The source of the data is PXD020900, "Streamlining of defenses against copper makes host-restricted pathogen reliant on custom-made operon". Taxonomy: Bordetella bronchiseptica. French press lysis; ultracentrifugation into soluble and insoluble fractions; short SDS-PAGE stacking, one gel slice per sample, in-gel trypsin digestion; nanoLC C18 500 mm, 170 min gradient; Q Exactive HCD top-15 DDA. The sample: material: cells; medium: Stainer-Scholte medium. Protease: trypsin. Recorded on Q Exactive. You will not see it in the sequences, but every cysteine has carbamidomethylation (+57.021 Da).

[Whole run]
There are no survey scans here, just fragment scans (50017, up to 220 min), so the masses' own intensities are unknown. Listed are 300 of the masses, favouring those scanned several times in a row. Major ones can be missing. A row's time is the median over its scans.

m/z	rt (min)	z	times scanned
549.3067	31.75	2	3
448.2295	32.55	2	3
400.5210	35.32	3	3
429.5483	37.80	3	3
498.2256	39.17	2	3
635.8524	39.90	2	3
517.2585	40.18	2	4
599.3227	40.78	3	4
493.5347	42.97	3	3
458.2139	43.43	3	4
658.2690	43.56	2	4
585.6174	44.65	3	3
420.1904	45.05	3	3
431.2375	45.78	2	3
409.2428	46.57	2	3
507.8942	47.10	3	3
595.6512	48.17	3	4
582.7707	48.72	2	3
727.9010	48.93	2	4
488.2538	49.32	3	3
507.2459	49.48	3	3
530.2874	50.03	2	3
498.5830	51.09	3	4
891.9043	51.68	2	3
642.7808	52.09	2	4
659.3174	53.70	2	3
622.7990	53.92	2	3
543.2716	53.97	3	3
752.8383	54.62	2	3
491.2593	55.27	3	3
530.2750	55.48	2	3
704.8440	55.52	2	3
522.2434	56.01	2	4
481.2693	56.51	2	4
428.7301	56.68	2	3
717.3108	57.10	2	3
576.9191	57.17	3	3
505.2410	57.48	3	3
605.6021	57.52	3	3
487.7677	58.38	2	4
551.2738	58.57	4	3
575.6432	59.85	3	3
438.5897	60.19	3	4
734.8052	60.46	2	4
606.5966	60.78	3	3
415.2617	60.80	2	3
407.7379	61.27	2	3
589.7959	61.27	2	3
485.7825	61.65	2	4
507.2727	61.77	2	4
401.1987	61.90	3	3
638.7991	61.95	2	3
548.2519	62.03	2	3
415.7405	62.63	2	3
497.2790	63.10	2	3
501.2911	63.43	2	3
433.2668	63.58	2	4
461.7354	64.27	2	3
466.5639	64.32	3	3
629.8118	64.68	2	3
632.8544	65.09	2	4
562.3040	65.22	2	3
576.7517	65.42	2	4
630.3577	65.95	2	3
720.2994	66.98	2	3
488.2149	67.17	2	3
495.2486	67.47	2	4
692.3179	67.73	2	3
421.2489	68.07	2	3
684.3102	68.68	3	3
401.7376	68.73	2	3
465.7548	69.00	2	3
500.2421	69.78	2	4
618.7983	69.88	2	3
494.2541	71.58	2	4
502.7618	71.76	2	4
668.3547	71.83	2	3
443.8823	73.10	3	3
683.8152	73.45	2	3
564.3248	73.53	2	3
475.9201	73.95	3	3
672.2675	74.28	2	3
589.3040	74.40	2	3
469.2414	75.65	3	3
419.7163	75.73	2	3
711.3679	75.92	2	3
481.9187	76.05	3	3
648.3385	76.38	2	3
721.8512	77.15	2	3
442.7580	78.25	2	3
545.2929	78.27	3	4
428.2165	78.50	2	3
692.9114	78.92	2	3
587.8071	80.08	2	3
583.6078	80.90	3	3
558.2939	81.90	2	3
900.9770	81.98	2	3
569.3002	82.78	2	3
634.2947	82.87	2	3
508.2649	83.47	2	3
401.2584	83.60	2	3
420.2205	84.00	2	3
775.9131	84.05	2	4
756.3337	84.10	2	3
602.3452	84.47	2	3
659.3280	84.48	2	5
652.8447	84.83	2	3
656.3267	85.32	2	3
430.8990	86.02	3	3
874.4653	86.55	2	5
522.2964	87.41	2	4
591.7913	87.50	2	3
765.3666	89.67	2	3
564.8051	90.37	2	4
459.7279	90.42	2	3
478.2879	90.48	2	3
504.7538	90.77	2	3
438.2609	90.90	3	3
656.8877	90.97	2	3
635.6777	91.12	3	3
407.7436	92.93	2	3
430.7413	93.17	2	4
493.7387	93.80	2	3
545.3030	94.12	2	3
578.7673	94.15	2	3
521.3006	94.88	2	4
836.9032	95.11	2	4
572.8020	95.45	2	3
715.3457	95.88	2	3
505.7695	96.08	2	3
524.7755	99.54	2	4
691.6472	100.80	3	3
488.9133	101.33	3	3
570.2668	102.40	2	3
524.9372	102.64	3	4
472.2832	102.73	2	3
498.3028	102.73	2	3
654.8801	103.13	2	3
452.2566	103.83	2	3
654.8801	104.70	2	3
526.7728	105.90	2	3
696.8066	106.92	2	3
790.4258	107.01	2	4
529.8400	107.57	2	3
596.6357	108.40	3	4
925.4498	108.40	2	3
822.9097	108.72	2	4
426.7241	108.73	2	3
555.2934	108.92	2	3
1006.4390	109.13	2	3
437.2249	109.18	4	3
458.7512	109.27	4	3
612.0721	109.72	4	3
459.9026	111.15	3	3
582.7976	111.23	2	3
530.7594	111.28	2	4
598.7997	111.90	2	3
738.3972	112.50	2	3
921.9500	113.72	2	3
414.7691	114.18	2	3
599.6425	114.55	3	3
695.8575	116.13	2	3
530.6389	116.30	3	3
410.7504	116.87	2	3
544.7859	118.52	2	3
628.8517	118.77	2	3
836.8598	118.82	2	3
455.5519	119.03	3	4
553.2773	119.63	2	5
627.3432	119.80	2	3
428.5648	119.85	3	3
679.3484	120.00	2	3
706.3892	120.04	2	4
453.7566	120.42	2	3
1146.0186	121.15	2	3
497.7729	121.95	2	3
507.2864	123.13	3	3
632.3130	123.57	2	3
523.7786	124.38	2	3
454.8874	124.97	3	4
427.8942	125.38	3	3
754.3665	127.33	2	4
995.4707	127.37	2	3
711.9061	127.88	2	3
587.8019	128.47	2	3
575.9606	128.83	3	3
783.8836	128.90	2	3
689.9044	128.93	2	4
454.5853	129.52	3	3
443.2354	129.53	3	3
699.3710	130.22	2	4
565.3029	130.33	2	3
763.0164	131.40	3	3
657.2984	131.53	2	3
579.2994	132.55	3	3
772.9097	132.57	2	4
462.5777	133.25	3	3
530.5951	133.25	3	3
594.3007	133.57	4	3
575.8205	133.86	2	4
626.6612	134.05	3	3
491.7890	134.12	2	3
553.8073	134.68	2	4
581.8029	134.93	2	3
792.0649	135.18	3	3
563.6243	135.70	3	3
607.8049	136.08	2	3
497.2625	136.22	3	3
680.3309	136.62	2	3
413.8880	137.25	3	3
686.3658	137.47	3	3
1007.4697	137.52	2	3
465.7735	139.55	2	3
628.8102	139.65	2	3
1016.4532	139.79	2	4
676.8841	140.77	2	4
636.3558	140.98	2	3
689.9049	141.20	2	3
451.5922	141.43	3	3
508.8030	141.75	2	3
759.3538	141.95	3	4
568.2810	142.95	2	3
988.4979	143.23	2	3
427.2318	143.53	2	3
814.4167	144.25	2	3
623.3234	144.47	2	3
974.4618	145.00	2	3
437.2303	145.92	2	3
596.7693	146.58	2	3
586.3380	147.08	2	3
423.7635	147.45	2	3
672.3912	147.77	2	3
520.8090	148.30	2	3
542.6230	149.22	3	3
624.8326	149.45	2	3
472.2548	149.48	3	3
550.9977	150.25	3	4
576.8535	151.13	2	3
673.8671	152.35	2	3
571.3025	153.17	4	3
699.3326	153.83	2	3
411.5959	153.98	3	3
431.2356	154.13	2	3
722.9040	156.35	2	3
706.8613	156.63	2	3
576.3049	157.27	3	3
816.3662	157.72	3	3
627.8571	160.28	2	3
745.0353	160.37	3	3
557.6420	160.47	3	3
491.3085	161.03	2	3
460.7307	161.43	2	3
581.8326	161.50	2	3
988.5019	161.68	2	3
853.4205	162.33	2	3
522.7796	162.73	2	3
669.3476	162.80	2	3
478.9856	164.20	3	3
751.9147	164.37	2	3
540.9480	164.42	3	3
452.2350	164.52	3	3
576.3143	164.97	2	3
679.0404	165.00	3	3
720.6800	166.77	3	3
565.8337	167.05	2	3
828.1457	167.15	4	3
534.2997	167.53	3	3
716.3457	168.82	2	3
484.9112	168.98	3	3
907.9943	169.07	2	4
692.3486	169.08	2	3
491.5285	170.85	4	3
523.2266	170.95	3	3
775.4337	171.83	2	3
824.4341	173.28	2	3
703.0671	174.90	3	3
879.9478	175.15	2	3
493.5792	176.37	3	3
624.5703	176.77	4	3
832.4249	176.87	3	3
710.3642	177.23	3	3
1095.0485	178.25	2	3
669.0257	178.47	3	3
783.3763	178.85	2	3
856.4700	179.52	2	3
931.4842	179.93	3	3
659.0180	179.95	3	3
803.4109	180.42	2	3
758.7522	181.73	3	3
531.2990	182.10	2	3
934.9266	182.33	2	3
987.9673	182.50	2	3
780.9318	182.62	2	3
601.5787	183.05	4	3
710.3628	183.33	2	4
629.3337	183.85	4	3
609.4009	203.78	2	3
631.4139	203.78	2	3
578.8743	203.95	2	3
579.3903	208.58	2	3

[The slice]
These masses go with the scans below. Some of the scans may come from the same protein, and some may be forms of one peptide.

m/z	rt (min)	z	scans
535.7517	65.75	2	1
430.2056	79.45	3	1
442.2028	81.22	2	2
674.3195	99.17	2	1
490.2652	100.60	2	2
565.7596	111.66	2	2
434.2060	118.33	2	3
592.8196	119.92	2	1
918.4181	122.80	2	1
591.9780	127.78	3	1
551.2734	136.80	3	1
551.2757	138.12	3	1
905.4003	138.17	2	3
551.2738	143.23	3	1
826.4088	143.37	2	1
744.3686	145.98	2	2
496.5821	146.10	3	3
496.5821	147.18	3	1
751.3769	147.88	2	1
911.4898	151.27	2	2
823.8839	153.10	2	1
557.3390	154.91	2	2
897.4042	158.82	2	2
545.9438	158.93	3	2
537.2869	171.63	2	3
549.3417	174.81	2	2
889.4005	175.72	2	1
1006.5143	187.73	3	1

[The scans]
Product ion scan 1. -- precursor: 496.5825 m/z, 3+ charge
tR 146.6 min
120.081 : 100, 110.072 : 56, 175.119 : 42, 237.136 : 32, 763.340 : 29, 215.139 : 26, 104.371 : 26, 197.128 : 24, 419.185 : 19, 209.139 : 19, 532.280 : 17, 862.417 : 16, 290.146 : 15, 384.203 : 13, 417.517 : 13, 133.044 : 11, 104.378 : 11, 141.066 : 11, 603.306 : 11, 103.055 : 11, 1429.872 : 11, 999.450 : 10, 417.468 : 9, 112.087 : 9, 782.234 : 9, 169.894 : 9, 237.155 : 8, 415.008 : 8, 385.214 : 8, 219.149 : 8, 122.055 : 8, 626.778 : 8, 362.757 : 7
Labelled peaks: 175.12 = y1 +R, 290.15 = y2 +D, 419.19 = y3 +E, 532.28 = y4 +L, 603.31 = y5 +A, 763.34 = y6 +C, 862.42 = y7 +V, 999.45 = y8 +H, 215.14 = a2, 209.14 = int(VH-28), 237.14 = int(VH), 384.20 = int(FVH), 110.07 = imm(H), 112.09 = imm(R-17), 120.08 = imm(F), 133.04 = imm(C(cam))
Suggested sequence: ELFVHVCALEDR (prob. 0.99)

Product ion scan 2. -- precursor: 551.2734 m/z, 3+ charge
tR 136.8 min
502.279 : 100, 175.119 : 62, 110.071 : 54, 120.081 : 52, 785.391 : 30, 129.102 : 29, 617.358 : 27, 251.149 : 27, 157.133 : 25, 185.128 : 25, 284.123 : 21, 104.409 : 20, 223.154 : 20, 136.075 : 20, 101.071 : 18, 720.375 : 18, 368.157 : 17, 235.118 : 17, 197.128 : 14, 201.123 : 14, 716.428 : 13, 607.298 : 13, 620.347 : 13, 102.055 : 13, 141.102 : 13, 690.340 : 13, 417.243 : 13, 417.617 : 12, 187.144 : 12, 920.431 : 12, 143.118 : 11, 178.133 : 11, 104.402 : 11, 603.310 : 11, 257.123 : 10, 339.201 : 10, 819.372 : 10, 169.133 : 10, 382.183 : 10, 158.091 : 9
Labelled peaks: 175.12 = y1 +R, 502.28 = y4 +PVM, 785.39 = y7 +PAD, 382.18 = b3 +FPH, 607.30 = b5 +PQ, 720.38 = b6 +L, 158.09 = y1-17, 169.13 = int(PV-28), 197.13 = int(PV), 235.12 = int(PH), 284.12 = int(PAD), 339.20 = int(PQL), 101.07 = imm(Q), 110.07 = imm(H), 120.08 = imm(F)
Suggested sequence: FPHPQLM(+15.99)PADPVMR (prob. 0.90)

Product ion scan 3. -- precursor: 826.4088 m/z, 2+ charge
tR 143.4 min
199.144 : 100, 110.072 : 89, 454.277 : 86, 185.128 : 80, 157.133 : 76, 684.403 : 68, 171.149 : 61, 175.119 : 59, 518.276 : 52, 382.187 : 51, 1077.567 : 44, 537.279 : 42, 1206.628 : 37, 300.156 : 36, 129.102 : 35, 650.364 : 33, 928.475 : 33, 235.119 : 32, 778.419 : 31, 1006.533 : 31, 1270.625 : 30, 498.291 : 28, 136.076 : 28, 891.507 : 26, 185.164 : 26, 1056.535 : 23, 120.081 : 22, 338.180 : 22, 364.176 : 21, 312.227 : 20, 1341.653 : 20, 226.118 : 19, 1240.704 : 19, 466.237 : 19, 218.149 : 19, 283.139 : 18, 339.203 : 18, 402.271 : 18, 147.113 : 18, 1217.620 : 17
Labelled peaks: 175.12 = y1 +R, 518.28 = y4 +PVM(+15.99), 1270.63 = y11, 382.19 = b3 +FPH, 454.28 = y4-64, 1206.63 = y11-64, 364.18 = b3-18, 466.24 = b8-17^2+, 339.20 = int(PQL), 110.07 = imm(H), 120.08 = imm(F)
Suggested sequence: FPHPQLMPADPVM(+15.99)R (prob. 0.55) or other (prob. 0.45)
Another precursor seems to contribute: VVIADVQDEPGQALAK (2+, m/z 826.94): 147.11 = y1, 199.14 = b2, 218.15 = y2, 312.23 = b3, 402.27 = y4, 498.29 = b5, 684.40 = y7, 928.48 = y9, 1056.54 = y10

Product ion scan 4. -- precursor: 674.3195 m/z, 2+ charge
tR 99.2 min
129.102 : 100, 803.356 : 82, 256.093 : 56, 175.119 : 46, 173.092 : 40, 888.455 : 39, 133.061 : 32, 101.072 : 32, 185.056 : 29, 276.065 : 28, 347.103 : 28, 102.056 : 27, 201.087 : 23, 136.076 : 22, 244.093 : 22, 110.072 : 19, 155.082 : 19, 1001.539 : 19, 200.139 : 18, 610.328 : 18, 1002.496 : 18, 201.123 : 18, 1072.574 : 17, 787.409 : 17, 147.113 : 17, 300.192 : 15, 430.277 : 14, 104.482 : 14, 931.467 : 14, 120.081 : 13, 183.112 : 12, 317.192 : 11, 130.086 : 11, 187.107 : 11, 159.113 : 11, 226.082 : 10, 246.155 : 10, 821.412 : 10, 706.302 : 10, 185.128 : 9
Labelled peaks: 175.12 = y1 +R, 246.16 = y2 +A, 317.19 = y3 +A, 430.28 = y4 +L, 787.41 = y7 +NQD, 888.46 = y8 +T, 1001.54 = y9 +L, 1072.57 = y10 +A, 276.07 = b2 +DC, 347.10 = b3 +A, 101.07 = imm(Q)
Suggested sequence: DCALTNQDLAAR (prob. 0.99)

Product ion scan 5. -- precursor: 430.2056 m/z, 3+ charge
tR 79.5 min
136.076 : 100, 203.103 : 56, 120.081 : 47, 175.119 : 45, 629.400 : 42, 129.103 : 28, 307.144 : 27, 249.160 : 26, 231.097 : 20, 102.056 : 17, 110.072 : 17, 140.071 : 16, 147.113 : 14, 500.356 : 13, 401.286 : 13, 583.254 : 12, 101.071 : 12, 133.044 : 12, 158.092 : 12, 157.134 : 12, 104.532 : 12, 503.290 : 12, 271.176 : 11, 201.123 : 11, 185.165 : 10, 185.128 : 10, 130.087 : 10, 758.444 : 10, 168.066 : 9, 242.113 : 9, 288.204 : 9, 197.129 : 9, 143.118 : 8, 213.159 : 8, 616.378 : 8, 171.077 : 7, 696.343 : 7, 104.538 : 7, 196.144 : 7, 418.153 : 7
Labelled peaks: nothing assigned
Suggested sequence: unknown

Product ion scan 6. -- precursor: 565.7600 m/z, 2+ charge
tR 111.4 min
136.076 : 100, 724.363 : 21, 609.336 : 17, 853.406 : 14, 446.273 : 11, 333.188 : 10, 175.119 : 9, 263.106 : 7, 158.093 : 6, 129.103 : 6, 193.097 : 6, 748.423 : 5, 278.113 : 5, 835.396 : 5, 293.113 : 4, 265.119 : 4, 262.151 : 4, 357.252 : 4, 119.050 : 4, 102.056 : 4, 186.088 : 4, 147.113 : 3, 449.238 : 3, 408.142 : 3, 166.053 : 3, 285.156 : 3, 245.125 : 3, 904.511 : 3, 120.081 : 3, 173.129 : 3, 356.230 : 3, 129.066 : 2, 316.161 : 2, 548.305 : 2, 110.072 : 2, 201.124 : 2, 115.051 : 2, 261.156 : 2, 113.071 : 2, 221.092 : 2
Labelled peaks: 175.12 = y1 +R, 262.15 = y2 +S, 333.19 = y3 +A, 446.27 = y4 +L, 609.34 = y5 +Y, 724.36 = y6 +D, 853.41 = y7 +E, 115.05 = b2 +GG, 278.11 = b3 +Y, 158.09 = y1-17, 245.13 = y2-17, 316.16 = y3-17, 835.40 = y7-18, 193.10 = int(GY-28), 221.09 = int(GY), 265.12 = int(YE-28), 293.11 = int(YE), 408.14 = int(YED), 102.06 = imm(E), 136.08 = imm(Y)
Suggested sequence: GGYEDYLASR (prob. 0.99)

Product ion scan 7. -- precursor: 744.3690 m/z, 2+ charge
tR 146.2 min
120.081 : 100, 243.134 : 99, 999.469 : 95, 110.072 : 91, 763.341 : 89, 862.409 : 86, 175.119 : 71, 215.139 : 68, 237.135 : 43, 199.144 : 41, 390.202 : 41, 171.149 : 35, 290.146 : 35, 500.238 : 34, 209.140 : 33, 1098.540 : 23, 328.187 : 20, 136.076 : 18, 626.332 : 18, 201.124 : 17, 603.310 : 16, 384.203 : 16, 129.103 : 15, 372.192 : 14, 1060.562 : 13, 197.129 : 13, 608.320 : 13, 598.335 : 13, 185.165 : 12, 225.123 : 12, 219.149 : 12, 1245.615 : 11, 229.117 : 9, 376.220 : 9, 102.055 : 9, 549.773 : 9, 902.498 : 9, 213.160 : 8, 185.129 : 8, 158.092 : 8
Same neutral mass as scan 1, in a different charge state and at about the same time. Shared peaks include that scan's y1, y2, y5, y6, y7 and y8.
Labelled peaks: 175.12 = y1 +R, 290.15 = y2 +D, 603.31 = y5 +ALE, 763.34 = y6 +C, 862.41 = y7 +V, 999.47 = y8 +H, 500.24 = y8^2+, 1098.54 = y9 +V, 549.77 = y9^2+, 1245.62 = y10 +F, 243.13 = b2 +EL, 390.20 = b3 +F, 626.33 = b5 +VH, 158.09 = y1-17, 225.12 = b2-18, 372.19 = b3-18, 608.32 = b5-18, 102.06 = a1, 215.14 = a2, 598.34 = a5, 185.13 = int(AL), 209.14 = int(VH-28), 237.14 = int(VH), 384.20 = int(FVH), 110.07 = imm(H), 120.08 = imm(F)
Suggested sequence: ELFVHVCALEDR (prob. 0.99)

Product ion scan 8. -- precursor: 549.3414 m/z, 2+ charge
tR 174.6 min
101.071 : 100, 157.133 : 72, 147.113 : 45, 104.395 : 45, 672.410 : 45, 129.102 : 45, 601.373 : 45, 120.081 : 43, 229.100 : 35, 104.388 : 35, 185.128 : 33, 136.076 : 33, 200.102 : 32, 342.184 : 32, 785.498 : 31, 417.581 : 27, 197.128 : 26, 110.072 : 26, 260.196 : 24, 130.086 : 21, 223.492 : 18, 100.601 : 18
Labelled peaks: 147.11 = y1 +K, 260.20 = y2 +L, 601.37 = y5 +PML, 672.41 = y6 +A, 785.50 = y7 +L, 185.13 = b2 +LA, 129.10 = y1-18, 130.09 = y1-17, 157.13 = a2, 342.18 = int(PML), 101.07 = imm(Q)
Suggested sequence: LAQLAPMLLK (prob. 0.99)

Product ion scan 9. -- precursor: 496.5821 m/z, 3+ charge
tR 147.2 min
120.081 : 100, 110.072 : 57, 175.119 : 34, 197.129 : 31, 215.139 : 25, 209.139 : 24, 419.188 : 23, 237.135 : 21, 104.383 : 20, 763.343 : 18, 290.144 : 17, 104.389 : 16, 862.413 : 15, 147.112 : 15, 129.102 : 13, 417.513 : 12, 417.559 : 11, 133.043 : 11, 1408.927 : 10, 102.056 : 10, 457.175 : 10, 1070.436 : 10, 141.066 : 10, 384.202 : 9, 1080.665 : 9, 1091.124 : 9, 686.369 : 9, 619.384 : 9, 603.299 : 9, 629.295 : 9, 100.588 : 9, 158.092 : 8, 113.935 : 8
Same neutral mass as scan 7, in a different charge state. Shared peaks include that scan's y1, y2, y5, y6 and y7.
Labelled peaks: 175.12 = y1 +R, 290.14 = y2 +D, 419.19 = y3 +E, 603.30 = y5 +AL, 763.34 = y6 +C, 862.41 = y7 +V, 158.09 = y1-17, 102.06 = a1, 215.14 = a2, 209.14 = int(VH-28), 237.14 = int(VH), 384.20 = int(FVH), 110.07 = imm(H), 120.08 = imm(F), 133.04 = imm(C(cam))
Suggested sequence: ELFVHVCALEDR (prob. 0.99)

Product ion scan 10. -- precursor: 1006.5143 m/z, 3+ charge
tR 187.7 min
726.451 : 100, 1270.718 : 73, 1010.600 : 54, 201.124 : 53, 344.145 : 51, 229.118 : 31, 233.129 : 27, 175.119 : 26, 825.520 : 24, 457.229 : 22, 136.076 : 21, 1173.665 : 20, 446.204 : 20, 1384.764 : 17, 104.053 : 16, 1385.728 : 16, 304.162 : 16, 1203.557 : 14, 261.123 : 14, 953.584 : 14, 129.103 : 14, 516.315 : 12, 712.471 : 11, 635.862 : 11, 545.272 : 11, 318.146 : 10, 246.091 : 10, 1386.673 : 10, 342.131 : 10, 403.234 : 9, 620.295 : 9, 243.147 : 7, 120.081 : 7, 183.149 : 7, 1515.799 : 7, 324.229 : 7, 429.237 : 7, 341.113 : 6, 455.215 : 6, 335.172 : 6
Labelled peaks: 175.12 = y1 +R, 304.16 = y2 +E, 403.23 = y3 +V, 516.32 = y4 +L, 726.45 = y6 +PI, 825.52 = y7 +V, 953.58 = y8 +Q, 1010.60 = y9 +G, 1173.67 = y10 +Y, 1270.72 = y11 +P, 635.86 = y11^2+, 1384.76 = y12 +N, 1515.80 = y13 +M, 229.12 = b2 +DI, 344.15 = b3 +D, 457.23 = b4 +L, 620.30 = b5 +Y, 1203.56 = b10, 201.12 = a2, 429.24 = a4, 233.13 = int(PY-28), 243.15 = int(NK), 246.09 = int(MN), 261.12 = int(PY), 318.15 = int(PYG), 324.23 = int(PIL), 342.13 = int(PED), 446.20 = int(PYGQ), 455.22 = int(PEDI), 545.27 = int(PYGQV), 104.05 = imm(M), 136.08 = imm(Y)
Suggested sequence: DIDLYNKPEDISVMNPYGQVPILVER (prob. 0.99)

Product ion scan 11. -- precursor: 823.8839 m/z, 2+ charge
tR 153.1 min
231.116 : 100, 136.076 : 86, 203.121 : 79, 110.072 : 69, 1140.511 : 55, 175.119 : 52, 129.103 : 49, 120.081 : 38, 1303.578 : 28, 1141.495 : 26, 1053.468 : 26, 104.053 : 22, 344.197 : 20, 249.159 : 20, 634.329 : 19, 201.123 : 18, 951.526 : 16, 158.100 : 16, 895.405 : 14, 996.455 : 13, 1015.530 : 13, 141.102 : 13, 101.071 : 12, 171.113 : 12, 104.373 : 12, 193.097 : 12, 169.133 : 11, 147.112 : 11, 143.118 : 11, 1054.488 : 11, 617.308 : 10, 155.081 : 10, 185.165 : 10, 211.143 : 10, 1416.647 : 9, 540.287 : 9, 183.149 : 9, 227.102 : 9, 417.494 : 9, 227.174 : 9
Labelled peaks: 175.12 = y1 +R, 634.33 = y5, 895.41 = y7 +TC, 996.46 = y8 +T, 1053.47 = y9 +G, 1140.51 = y10 +S, 1303.58 = y11 +Y, 1416.65 = y12 +L, 231.12 = b2 +MV, 344.20 = b3 +L, 617.31 = y5-17, 203.12 = a2, 101.07 = imm(Q), 104.05 = imm(M), 120.08 = imm(F), 136.08 = imm(Y)
Suggested sequence: MVLYSGTTCPFSQR (prob. 0.99)

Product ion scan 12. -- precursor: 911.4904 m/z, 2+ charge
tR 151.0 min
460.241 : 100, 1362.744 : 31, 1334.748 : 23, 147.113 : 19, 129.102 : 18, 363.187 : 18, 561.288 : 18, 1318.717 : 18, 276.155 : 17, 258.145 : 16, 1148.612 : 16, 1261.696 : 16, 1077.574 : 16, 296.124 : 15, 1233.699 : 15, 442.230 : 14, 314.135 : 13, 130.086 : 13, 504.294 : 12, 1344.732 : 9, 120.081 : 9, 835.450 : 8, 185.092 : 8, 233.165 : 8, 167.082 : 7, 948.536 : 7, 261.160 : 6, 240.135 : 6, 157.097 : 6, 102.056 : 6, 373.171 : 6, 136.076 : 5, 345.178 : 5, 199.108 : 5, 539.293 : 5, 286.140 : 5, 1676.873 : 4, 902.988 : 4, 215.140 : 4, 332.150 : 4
Labelled peaks: 147.11 = y1 +K, 276.16 = y2 +E, 363.19 = y3 +S, 460.24 = y4 +P, 561.29 = y5 +T, 261.16 = b2 +IF, 504.29 = b4 +SR, 835.45 = b7 +PAY, 948.54 = b8 +I, 1077.57 = b9 +E, 539.29 = b9^2+, 1148.61 = b10 +A, 1261.70 = b11 +L, 1362.74 = b12 +T, 129.10 = y1-18, 130.09 = y1-17, 258.15 = y2-18, 345.18 = y3-18, 442.23 = y4-18, 1344.73 = b12-18, 233.17 = a2, 1233.70 = a11, 1334.75 = a12, 157.10 = int(PS-28), 167.08 = int(PS-18), 185.09 = int(PS), 199.11 = int(TP), 215.14 = int(LT), 286.14 = int(TPS), 296.12 = int(PSE-18), 314.14 = int(PSE), 102.06 = imm(E), 120.08 = imm(F), 136.08 = imm(Y)
Suggested sequence: IFSRPAYIEALTPSEK (prob. 0.99)

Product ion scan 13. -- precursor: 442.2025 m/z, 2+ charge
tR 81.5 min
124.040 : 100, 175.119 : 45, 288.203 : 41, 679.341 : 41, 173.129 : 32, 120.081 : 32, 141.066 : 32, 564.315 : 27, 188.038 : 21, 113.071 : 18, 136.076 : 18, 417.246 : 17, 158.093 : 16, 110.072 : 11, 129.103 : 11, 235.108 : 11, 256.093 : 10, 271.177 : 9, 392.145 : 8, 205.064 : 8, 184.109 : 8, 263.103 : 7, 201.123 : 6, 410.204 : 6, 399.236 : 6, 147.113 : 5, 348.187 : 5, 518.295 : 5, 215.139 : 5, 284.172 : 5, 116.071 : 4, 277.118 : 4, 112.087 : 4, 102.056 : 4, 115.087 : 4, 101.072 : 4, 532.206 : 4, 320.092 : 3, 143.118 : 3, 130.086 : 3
Labelled peaks: 175.12 = y1 +R, 288.20 = y2 +I, 417.25 = y3 +E, 564.32 = y4 +F, 679.34 = y5 +D, 205.06 = b2 +GM(+15.99), 320.09 = b3 +D, 158.09 = y1-17, 271.18 = y2-17, 399.24 = y3-18, 141.07 = b2-64, 256.09 = b3-64, 532.21 = b5-64, 410.20 = prec-64^2+, 235.11 = int(DF-28), 263.10 = int(DF), 277.12 = int(FE), 392.15 = int(DFE), 102.06 = imm(E), 112.09 = imm(R-17), 120.08 = imm(F)
Suggested sequence: GM(+15.99)DFEIR (prob. 0.99)

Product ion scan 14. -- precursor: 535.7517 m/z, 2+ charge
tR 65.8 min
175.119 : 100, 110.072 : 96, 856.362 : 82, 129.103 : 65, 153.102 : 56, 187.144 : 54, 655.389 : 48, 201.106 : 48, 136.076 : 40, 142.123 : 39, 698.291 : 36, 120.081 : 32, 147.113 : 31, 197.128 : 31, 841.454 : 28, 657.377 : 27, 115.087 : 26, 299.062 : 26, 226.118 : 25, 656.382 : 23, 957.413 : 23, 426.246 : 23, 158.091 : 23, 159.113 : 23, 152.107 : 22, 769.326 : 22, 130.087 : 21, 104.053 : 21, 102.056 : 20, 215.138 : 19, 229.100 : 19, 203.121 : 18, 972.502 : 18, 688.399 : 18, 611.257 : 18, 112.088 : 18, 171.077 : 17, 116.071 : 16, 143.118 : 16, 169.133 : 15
Labelled peaks: nothing assigned
Suggested sequence: no confident match

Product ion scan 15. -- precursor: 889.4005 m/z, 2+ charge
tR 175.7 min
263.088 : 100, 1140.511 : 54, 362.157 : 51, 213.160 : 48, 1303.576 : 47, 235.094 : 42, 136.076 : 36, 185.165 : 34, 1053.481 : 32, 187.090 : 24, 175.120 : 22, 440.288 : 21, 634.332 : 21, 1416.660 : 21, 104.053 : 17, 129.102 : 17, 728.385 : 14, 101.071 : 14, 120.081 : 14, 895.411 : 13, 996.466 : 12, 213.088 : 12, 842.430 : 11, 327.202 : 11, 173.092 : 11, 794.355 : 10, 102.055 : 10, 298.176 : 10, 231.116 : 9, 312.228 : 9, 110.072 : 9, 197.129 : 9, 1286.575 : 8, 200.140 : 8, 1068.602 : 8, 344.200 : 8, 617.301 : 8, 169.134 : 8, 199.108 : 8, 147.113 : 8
Relative to scan 11, the neutral mass is about 131.03 Da heavier. The peaks in common include that scan's y1, y5, y7, y8, y9, y10, y11 and y12. Moved by the same mass: that scan's b2 to 362.16 (b3 here).
Labelled peaks: 175.12 = y1 +R, 634.33 = y5, 794.36 = y6 +C, 895.41 = y7 +T, 996.47 = y8 +T, 1053.48 = y9 +G, 1140.51 = y10 +S, 1303.58 = y11 +Y, 1416.66 = y12 +L, 263.09 = b2 +MM, 362.16 = b3 +V, 617.30 = y5-17, 235.09 = a2, 185.17 = int(VL-28), 213.16 = int(VL), 231.12 = int(MV), 344.20 = int(MVL), 101.07 = imm(Q), 104.05 = imm(M), 120.08 = imm(F), 136.08 = imm(Y)
Suggested sequence: MMVLYSGTTCPFSQR (prob. 0.90)

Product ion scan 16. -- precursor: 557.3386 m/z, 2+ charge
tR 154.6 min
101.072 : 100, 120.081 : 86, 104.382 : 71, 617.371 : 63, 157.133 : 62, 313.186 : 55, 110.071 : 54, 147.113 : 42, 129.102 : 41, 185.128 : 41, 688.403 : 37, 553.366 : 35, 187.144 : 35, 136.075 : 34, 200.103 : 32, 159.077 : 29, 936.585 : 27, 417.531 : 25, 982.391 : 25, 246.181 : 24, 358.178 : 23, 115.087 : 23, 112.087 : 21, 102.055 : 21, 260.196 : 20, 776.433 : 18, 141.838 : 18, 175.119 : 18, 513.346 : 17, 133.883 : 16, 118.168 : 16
Compared with scan 8, the neutral mass is about 15.99 Da heavier. The peaks in common include that scan's b2, y1 and y2. Shifted by that mass: that scan's y5 to 617.37, y6 to 688.40.
Labelled peaks: 147.11 = y1 +K, 260.20 = y2 +L, 617.37 = y5 +PM(+15.99)L, 688.40 = y6 +A, 185.13 = b2 +LA, 313.19 = b3 +Q, 129.10 = y1-18, 553.37 = y5-64, 936.59 = y9-64, 157.13 = a2, 358.18 = int(PM(+15.99)L), 101.07 = imm(Q)
Suggested sequence: LAQLAPM(+15.99)LLK (prob. 0.99)

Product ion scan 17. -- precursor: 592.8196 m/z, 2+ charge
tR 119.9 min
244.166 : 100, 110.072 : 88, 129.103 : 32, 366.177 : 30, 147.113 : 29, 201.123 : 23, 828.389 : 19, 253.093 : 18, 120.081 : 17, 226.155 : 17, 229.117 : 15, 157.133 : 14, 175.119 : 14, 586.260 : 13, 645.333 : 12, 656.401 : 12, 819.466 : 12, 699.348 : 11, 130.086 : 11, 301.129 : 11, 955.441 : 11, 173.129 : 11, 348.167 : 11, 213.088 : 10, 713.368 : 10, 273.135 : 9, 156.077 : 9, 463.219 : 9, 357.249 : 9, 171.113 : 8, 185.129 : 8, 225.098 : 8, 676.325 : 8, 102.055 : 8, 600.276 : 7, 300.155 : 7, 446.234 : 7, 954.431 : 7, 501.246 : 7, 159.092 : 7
Labelled peaks: 147.11 = y1 +K, 244.17 = y2 +P, 357.25 = y3 +L, 656.40 = y6 +GIE, 819.47 = y7 +Y, 229.12 = b2 +LD, 366.18 = b3 +H, 586.26 = b5 +YG, 699.35 = b6 +I, 828.39 = b7 +E, 129.10 = y1-18, 130.09 = y1-17, 226.16 = y2-18, 348.17 = b3-18, 201.12 = a2, 171.11 = int(GI), 225.10 = int(DH-28), 253.09 = int(DH), 273.14 = int(HY-28), 300.16 = int(GIE), 301.13 = int(HY), 463.22 = int(YGIE), 102.06 = imm(E), 110.07 = imm(H)
Suggested sequence: LDHYGIELPK (prob. 0.99)

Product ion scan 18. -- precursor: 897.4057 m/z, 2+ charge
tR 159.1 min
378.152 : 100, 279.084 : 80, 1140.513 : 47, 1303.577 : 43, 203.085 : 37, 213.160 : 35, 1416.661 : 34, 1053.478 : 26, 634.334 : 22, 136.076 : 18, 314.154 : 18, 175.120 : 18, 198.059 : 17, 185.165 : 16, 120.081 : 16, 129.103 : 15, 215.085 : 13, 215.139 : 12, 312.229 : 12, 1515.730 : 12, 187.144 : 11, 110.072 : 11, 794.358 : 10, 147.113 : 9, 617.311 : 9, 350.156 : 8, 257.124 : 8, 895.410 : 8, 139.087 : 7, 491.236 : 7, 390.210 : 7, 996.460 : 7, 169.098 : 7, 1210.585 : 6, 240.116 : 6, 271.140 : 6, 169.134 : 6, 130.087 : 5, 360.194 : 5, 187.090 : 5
Relative to scan 15, this peptide measures about 16.01 Da heavier. Recurring here: that scan's y5, y6, y7, y8, y9, y10, y11 and y12.
Labelled peaks: 175.12 = y1 +R, 390.21 = y3 +SQ, 634.33 = y5 +PF, 794.36 = y6 +C, 895.41 = y7 +T, 996.46 = y8 +T, 1053.48 = y9 +G, 1140.51 = y10 +S, 1303.58 = y11 +Y, 1416.66 = y12 +L, 1515.73 = y13 +V, 279.08 = b2 +MM(+15.99), 378.15 = b3 +V, 491.24 = b4 +L, 617.31 = y5-17, 215.09 = b2-64, 314.15 = b3-64, 350.16 = a3, 185.17 = int(VL-28), 213.16 = int(VL), 360.19 = int(M(+15.99)VL), 120.08 = imm(F), 136.08 = imm(Y)
Suggested sequence: MM(+15.99)VLYSGTTCPFSQR (prob. 0.55) or M(+15.99)MVLYSGTTCPFSQR (prob. 0.45)

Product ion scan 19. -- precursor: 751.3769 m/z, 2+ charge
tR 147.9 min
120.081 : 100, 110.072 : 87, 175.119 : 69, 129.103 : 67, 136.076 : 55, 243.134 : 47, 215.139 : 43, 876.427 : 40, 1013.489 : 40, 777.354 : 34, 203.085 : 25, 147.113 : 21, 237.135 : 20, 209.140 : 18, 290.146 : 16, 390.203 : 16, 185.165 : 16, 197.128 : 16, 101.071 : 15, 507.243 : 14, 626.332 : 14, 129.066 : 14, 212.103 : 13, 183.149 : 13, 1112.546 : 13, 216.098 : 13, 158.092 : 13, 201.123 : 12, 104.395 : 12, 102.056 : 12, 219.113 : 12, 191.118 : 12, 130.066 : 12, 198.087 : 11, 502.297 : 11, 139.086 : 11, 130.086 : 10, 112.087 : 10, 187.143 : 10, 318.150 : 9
Against scan 1, this peptide measures about 14.01 Da heavier. Recurring here: that scan's y1 and y2. Shifted by that mass: that scan's y6 to 777.35, y7 to 876.43.
Labelled peaks: 175.12 = y1 +R, 290.15 = y2 +D, 777.35 = y6, 876.43 = y7 +V, 1013.49 = y8 +H, 507.24 = y8^2+, 1112.55 = y9 +V, 243.13 = b2 +EL, 390.20 = b3 +F, 626.33 = b5 +VH, 158.09 = y1-17, 102.06 = a1, 215.14 = a2, 209.14 = int(VH-28), 237.14 = int(VH), 110.07 = imm(H), 112.09 = imm(R-17), 120.08 = imm(F)
Suggested sequence: ELFVHVCALE(+14.02)DR (prob. 0.80) or other (prob. 0.20)

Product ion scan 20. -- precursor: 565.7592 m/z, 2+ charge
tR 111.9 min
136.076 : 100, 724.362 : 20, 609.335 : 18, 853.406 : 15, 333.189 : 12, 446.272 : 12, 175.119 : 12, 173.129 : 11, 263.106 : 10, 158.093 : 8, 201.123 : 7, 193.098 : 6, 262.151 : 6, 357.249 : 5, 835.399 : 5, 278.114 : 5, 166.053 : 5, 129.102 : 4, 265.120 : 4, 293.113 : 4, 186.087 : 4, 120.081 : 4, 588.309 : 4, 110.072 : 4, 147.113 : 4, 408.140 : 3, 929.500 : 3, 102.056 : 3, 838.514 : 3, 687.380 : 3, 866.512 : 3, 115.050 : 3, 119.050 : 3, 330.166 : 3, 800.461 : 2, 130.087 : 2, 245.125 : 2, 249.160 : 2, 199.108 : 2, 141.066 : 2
Same precursor as scan 6. Shared peaks include that scan's b3, y1, y2, y3, y4, y5, y6 and y7.
Labelled peaks: 175.12 = y1 +R, 262.15 = y2 +S, 333.19 = y3 +A, 446.27 = y4 +L, 609.34 = y5 +Y, 724.36 = y6 +D, 853.41 = y7 +E, 115.05 = b2 +GG, 278.11 = b3 +Y, 158.09 = y1-17, 245.13 = y2-17, 835.40 = y7-18, 265.12 = int(YE-28), 293.11 = int(YE), 408.14 = int(YED), 102.06 = imm(E), 136.08 = imm(Y)
Suggested sequence: GGYEDYLASR (prob. 0.99)

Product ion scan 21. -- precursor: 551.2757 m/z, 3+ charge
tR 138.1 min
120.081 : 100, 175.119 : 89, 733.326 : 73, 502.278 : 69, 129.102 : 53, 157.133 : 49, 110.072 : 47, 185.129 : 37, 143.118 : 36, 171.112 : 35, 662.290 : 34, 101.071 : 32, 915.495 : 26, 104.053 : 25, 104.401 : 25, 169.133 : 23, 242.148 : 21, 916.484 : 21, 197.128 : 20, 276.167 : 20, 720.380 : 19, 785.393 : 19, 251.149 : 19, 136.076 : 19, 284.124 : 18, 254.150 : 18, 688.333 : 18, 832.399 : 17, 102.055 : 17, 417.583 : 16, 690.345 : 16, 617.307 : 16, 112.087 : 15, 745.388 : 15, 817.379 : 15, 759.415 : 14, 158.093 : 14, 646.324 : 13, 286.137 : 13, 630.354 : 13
The same precursor as scan 2. The peaks in common include scan 2's b6, y1, y4 and y7.
Labelled peaks: 175.12 = y1 +R, 502.28 = y4 +PVM, 617.31 = y5 +D, 688.33 = y6 +A, 785.39 = y7 +P, 720.38 = b6, 158.09 = y1-17, 284.12 = int(PAD), 101.07 = imm(Q), 104.05 = imm(M), 110.07 = imm(H), 112.09 = imm(R-17), 120.08 = imm(F)
Suggested sequence: FPHPQLM(+15.99)PADPVMR (prob. 0.90)

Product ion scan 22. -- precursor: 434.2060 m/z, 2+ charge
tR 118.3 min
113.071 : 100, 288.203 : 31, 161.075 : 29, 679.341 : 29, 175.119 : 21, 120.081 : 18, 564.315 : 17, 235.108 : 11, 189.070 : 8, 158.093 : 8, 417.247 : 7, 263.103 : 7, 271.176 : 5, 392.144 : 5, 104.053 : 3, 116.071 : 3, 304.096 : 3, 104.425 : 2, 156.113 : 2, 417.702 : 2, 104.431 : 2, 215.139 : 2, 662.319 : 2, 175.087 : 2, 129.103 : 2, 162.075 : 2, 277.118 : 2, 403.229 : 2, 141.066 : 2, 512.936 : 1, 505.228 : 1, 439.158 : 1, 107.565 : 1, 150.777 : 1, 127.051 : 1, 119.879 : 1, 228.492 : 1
Relative to scan 13, the neutral mass is about 15.99 Da lighter. Recurring here: that scan's y1, y2, y3, y4 and y5. Moved by the same mass: scan 13's b2 to 189.07, b3 to 304.10.
Labelled peaks: 175.12 = y1 +R, 288.20 = y2 +I, 417.25 = y3 +E, 564.32 = y4 +F, 679.34 = y5 +D, 189.07 = b2 +GM, 304.10 = b3 +D, 158.09 = y1-17, 271.18 = y2-17, 662.32 = y5-17, 161.08 = a2, 235.11 = int(DF-28), 263.10 = int(DF), 277.12 = int(FE), 392.14 = int(DFE), 505.23 = int(DFEI), 104.05 = imm(M), 120.08 = imm(F)
Suggested sequence: GMDFEIR (prob. 0.99)

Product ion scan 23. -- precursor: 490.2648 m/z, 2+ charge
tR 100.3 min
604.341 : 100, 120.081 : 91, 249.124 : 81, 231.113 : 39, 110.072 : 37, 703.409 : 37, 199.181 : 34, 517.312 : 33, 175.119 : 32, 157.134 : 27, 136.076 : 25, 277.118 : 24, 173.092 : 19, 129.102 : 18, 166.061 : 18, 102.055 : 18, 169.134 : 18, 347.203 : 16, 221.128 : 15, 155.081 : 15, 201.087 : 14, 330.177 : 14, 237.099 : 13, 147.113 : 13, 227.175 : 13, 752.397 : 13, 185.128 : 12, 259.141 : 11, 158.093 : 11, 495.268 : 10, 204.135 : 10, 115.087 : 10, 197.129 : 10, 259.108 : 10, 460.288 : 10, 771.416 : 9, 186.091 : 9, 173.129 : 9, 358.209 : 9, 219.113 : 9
Labelled peaks: 175.12 = y1 +R, 347.20 = y3 +AT, 460.29 = y4 +L, 517.31 = y5 +G, 604.34 = y6 +S, 703.41 = y7 +V, 277.12 = b2 +EF, 158.09 = y1-17, 259.14 = y2-17, 330.18 = y3-17, 259.11 = b2-18, 102.06 = a1, 249.12 = a2, 155.08 = int(AT-18), 157.13 = int(LA-28), 173.09 = int(AT), 185.13 = int(LA), 120.08 = imm(F)
Suggested sequence: EFVSGLATR (prob. 0.99)

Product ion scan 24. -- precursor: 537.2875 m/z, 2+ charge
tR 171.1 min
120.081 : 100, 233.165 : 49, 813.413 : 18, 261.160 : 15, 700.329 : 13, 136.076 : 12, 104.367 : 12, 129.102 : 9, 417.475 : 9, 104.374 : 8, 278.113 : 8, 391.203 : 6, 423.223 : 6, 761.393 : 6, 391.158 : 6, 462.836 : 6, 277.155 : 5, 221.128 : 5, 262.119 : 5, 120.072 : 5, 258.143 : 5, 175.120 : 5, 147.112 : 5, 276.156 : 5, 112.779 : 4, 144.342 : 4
Labelled peaks: 147.11 = y1 +K, 276.16 = y2 +E, 423.22 = y3 +F, 700.33 = y5 +YN, 813.41 = y6 +L, 261.16 = b2 +LF, 129.10 = y1-18, 258.14 = y2-18, 233.17 = a2, 262.12 = int(NF), 277.16 = int(LY), 278.11 = int(YN), 391.16 = int(NFE), 120.08 = imm(F), 136.08 = imm(Y)
Suggested sequence: LFLYNFEK (prob. 0.99)

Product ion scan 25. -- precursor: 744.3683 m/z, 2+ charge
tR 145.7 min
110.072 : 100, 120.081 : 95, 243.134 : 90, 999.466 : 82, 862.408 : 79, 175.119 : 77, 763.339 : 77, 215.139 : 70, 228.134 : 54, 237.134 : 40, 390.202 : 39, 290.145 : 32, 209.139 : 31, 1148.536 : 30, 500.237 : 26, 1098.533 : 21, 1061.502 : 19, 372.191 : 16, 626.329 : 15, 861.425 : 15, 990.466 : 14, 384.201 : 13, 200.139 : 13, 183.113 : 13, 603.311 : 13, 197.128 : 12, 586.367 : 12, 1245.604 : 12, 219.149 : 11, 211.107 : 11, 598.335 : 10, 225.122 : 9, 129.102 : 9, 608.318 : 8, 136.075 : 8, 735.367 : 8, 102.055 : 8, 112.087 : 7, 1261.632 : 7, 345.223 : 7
Same precursor as scan 7. The peaks in common include scan 7's y2, y5, y6, y7, y8, y8^2+, y9 and y10.
Labelled peaks: 175.12 = y1 +R, 290.15 = y2 +D, 603.31 = y5 +ALE, 763.34 = y6 +C, 862.41 = y7 +V, 999.47 = y8 +H, 500.24 = y8^2+, 1098.53 = y9 +V, 1245.60 = y10 +F, 243.13 = b2 +EL, 390.20 = b3 +F, 626.33 = b5 +VH, 225.12 = b2-18, 372.19 = b3-18, 608.32 = b5-18, 102.06 = a1, 215.14 = a2, 598.34 = a5, 735.37 = prec-18^2+, 209.14 = int(VH-28), 237.13 = int(VH), 384.20 = int(FVH), 110.07 = imm(H), 112.09 = imm(R-17), 120.08 = imm(F)
Suggested sequence: ELFVHVCALEDR (prob. 0.99)

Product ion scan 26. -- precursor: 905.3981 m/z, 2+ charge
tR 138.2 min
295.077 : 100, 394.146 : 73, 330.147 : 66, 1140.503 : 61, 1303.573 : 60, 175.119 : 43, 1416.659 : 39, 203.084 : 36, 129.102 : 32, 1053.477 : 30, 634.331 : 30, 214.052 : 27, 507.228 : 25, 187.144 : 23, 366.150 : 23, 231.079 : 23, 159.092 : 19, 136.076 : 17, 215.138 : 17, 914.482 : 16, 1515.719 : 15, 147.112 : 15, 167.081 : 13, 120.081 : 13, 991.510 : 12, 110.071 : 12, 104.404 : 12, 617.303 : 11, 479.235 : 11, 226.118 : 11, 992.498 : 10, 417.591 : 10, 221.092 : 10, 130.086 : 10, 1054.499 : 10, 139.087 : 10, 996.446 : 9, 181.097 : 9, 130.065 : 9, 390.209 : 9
Against scan 15, this peptide measures about 32.00 Da heavier. Recurring here: scan 15's y1, y5, y8, y9, y10, y11 and y12. Moved by the same mass: scan 15's b2 to 295.08, b3 to 394.15.
Labelled peaks: 175.12 = y1 +R, 390.21 = y3 +SQ, 634.33 = y5 +PF, 996.45 = y8 +TTC, 1053.48 = y9 +G, 1140.50 = y10 +S, 1303.57 = y11 +Y, 1416.66 = y12 +L, 1515.72 = y13 +V, 295.08 = b2 +M(+15.99)M(+15.99), 394.15 = b3 +V, 507.23 = b4 +L, 617.30 = y5-17, 231.08 = b2-64, 330.15 = b3-64, 366.15 = a3, 479.24 = a4, 120.08 = imm(F), 136.08 = imm(Y)
Suggested sequence: M(+15.99)M(+15.99)VLYSGTTCPFSQR (prob. 0.99)

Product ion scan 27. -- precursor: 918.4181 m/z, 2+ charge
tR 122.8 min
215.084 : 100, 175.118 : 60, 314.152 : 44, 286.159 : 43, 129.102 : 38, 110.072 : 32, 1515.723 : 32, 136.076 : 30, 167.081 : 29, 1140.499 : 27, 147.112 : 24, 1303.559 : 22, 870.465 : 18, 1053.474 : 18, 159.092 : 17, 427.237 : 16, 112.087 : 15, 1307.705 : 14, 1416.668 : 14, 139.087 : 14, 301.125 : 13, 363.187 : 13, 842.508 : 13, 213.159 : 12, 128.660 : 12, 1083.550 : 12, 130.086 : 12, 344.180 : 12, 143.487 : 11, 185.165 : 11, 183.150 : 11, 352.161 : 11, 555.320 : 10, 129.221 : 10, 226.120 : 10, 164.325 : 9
Labelled peaks: 175.12 = y1 +R, 1053.47 = y9, 1140.50 = y10 +S, 1303.56 = y11 +Y, 1416.67 = y12 +L, 1515.72 = y13 +V, 112.09 = imm(R-17), 136.08 = imm(Y)
Suggested sequence: (+42.01)-MM(+15.99)VLYSGTTCPFSQR (prob. 0.50) or (+42.01)-M(+15.99)MVLYSGTTCPFSQR (prob. 0.40)

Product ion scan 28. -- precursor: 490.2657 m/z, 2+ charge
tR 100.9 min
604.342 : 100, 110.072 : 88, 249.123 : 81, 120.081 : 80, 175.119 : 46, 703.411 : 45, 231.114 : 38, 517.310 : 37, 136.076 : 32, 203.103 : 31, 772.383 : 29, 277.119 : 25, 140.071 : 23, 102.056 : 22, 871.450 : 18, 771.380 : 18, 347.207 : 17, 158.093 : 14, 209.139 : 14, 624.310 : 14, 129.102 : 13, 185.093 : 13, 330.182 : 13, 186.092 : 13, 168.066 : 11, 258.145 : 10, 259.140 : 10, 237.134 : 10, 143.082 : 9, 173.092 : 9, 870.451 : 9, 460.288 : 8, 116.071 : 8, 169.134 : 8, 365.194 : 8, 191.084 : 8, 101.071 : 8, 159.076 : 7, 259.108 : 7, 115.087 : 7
Same precursor as scan 23. Shared peaks include that scan's b2, y1, y3, y4, y5, y6 and y7.
Labelled peaks: 175.12 = y1 +R, 347.21 = y3 +AT, 460.29 = y4 +L, 517.31 = y5 +G, 604.34 = y6 +S, 703.41 = y7 +V, 277.12 = b2 +EF, 158.09 = y1-17, 259.14 = y2-17, 259.11 = b2-18, 102.06 = a1, 249.12 = a2, 173.09 = int(AT), 258.15 = int(SGL), 120.08 = imm(F)
Suggested sequence: EFVSGLATR (prob. 0.99)

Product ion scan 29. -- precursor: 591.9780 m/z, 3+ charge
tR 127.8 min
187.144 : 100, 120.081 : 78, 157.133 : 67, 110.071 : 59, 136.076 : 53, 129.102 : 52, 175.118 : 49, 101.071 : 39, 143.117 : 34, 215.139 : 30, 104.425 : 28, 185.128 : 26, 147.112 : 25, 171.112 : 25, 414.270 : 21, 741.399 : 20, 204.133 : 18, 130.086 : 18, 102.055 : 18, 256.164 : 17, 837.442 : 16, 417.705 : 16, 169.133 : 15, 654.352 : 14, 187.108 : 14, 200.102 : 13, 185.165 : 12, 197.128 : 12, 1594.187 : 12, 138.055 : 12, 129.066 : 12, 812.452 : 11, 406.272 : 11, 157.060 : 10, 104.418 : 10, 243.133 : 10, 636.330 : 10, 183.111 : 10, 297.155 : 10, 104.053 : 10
Labelled peaks: nothing assigned
Suggested sequence: no reliable match

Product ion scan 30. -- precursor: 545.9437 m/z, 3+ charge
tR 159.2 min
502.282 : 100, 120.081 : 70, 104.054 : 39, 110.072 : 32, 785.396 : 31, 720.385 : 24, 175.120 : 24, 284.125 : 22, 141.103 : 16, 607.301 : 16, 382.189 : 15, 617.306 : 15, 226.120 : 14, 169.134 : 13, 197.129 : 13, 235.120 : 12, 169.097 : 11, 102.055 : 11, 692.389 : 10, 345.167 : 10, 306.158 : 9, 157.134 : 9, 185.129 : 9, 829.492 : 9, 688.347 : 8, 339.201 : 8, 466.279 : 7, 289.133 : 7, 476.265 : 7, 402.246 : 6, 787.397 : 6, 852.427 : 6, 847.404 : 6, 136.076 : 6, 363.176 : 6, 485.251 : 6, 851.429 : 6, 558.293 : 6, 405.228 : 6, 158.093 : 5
Compared with scan 2, this peptide measures about 15.99 Da lighter. Shared peaks include scan 2's b3, b5, b6, y1, y4 and y7.
Labelled peaks: 175.12 = y1 +R, 306.16 = y2 +M, 405.23 = y3 +V, 502.28 = y4 +P, 617.31 = y5 +D, 688.35 = y6 +A, 785.40 = y7 +P, 382.19 = b3 +FPH, 607.30 = b5 +PQ, 720.39 = b6 +L, 851.43 = b7 +M, 158.09 = y1-17, 289.13 = y2-17, 485.25 = y4-17, 692.39 = a6, 141.10 = int(PA-28), 169.10 = int(PA), 169.13 = int(PV-28), 197.13 = int(PV), 226.12 = int(PQ), 235.12 = int(PH), 284.13 = int(PAD), 339.20 = int(PQL), 363.18 = int(HPQ), 476.27 = int(HPQL), 104.05 = imm(M), 110.07 = imm(H), 120.08 = imm(F), 852.43 = b7 isotope
Suggested sequence: FPHPQLMPADPVMR (prob. 0.99)

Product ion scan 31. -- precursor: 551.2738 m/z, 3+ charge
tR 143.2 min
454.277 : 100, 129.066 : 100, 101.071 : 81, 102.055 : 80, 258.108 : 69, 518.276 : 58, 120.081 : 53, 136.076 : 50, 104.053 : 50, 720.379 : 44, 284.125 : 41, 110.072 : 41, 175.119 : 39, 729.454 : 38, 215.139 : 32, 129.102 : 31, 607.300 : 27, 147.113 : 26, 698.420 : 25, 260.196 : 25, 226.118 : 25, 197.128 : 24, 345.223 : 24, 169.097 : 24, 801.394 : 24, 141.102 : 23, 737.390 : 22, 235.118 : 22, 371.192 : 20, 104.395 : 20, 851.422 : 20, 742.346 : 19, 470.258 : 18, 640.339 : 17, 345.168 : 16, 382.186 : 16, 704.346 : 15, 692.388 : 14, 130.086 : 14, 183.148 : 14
The same precursor as scan 2, but 6 min later. A modification may sit on another residue here, which would move the fragments between the two sites. The peaks in common include that scan's b3, b5, b6 and y1.
Labelled peaks: 175.12 = y1 +R, 518.28 = y4 +PVM(+15.99), 704.35 = y6 +AD, 801.39 = y7 +P, 382.19 = b3 +FPH, 607.30 = b5 +PQ, 720.38 = b6 +L, 851.42 = b7 +M, 454.28 = y4-64, 640.34 = y6-64, 737.39 = y7-64, 692.39 = a6, 284.13 = int(PAD), 101.07 = imm(Q), 104.05 = imm(M), 110.07 = imm(H), 120.08 = imm(F)
Suggested sequence: FPHPQLMPADPVM(+15.99)R (prob. 0.99)

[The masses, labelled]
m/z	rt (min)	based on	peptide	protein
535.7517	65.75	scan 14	not assigned	-
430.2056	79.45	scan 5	not assigned	-
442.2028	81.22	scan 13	GM(+15.99)DFEIR	Glutathione S-transferase (A0ABR4RKU8)
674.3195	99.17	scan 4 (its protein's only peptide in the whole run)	DCALTNQDLAAR	AsnC-family transcriptional regulator (A0A0H3LRM1) (rests on one peptide)
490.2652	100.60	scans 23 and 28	EFVSGLATR	ABC transporter, ATP-binding protein YbiT (A0ABR4RD17)
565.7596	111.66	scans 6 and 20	GGYEDYLASR	ABC transporter, ATP-binding protein YbiT (A0ABR4RD17)
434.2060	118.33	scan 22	GMDFEIR	Glutathione S-transferase (A0ABR4RKU8)
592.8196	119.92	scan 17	LDHYGIELPK	Glutathione S-transferase (A0ABR4RKU8)
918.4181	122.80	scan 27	(+42.01)-MM(+15.99)VLYSGTTCPFSQR (site uncertain)	Glutathione S-transferase (A0ABR4RKU8)
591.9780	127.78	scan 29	not assigned	-
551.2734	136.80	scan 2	FPHPQLM(+15.99)PADPVMR	Glutathione S-transferase (A0ABR4RKU8)
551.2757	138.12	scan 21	FPHPQLM(+15.99)PADPVMR	Glutathione S-transferase (A0ABR4RKU8)
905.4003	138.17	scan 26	M(+15.99)M(+15.99)VLYSGTTCPFSQR	Glutathione S-transferase (A0ABR4RKU8)
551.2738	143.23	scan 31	FPHPQLMPADPVM(+15.99)R	Glutathione S-transferase (A0ABR4RKU8)
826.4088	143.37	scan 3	FPHPQLMPADPVM(+15.99)R (uncertain)	Glutathione S-transferase (A0ABR4RKU8), if the peptide is right
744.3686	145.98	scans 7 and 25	ELFVHVCALEDR	Glutathione S-transferase (A0ABR4RKU8)
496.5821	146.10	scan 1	ELFVHVCALEDR	Glutathione S-transferase (A0ABR4RKU8)
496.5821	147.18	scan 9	ELFVHVCALEDR	Glutathione S-transferase (A0ABR4RKU8)
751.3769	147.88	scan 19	ELFVHVCALE(+14.02)DR (uncertain)	Glutathione S-transferase (A0ABR4RKU8), if the peptide is right
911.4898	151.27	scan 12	IFSRPAYIEALTPSEK	Glutathione S-transferase (A0ABR4RKU8)
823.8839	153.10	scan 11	MVLYSGTTCPFSQR	Glutathione S-transferase (A0ABR4RKU8)
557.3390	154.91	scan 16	LAQLAPM(+15.99)LLK	Glutathione S-transferase (A0ABR4RKU8)
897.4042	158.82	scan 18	MM(+15.99)VLYSGTTCPFSQR (site uncertain)	Glutathione S-transferase (A0ABR4RKU8)
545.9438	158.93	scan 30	FPHPQLMPADPVMR	Glutathione S-transferase (A0ABR4RKU8)
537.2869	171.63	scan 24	LFLYNFEK	Glutathione S-transferase (A0ABR4RKU8)
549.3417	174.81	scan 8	LAQLAPMLLK	Glutathione S-transferase (A0ABR4RKU8)
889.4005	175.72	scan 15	MMVLYSGTTCPFSQR	Glutathione S-transferase (A0ABR4RKU8)
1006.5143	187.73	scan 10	DIDLYNKPEDISVMNPYGQVPILVER	Glutathione S-transferase (A0ABR4RKU8)

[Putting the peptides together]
- Scans 1, 2, 7, 8, 9, 10, 11, 12, 13, 15, 16, 17, 18, 21, 22, 24, 25, 26, 27, 30 and 31: 10 peptides of Glutathione S-transferase (L490_4696, A0ABR4RKU8). These scans cover residues 1-15, 24-56, 74-87, 92-111, 131-140, 163-172 and 184-199 of its 203 residues. Scans 3 and 19 may belong here too.
- Scans 6, 20, 23 and 28: 2 peptides of ABC transporter, ATP-binding protein YbiT (L490_2851, A0ABR4RD17). These scans cover residues 498-506 and 521-530 of its 534 residues.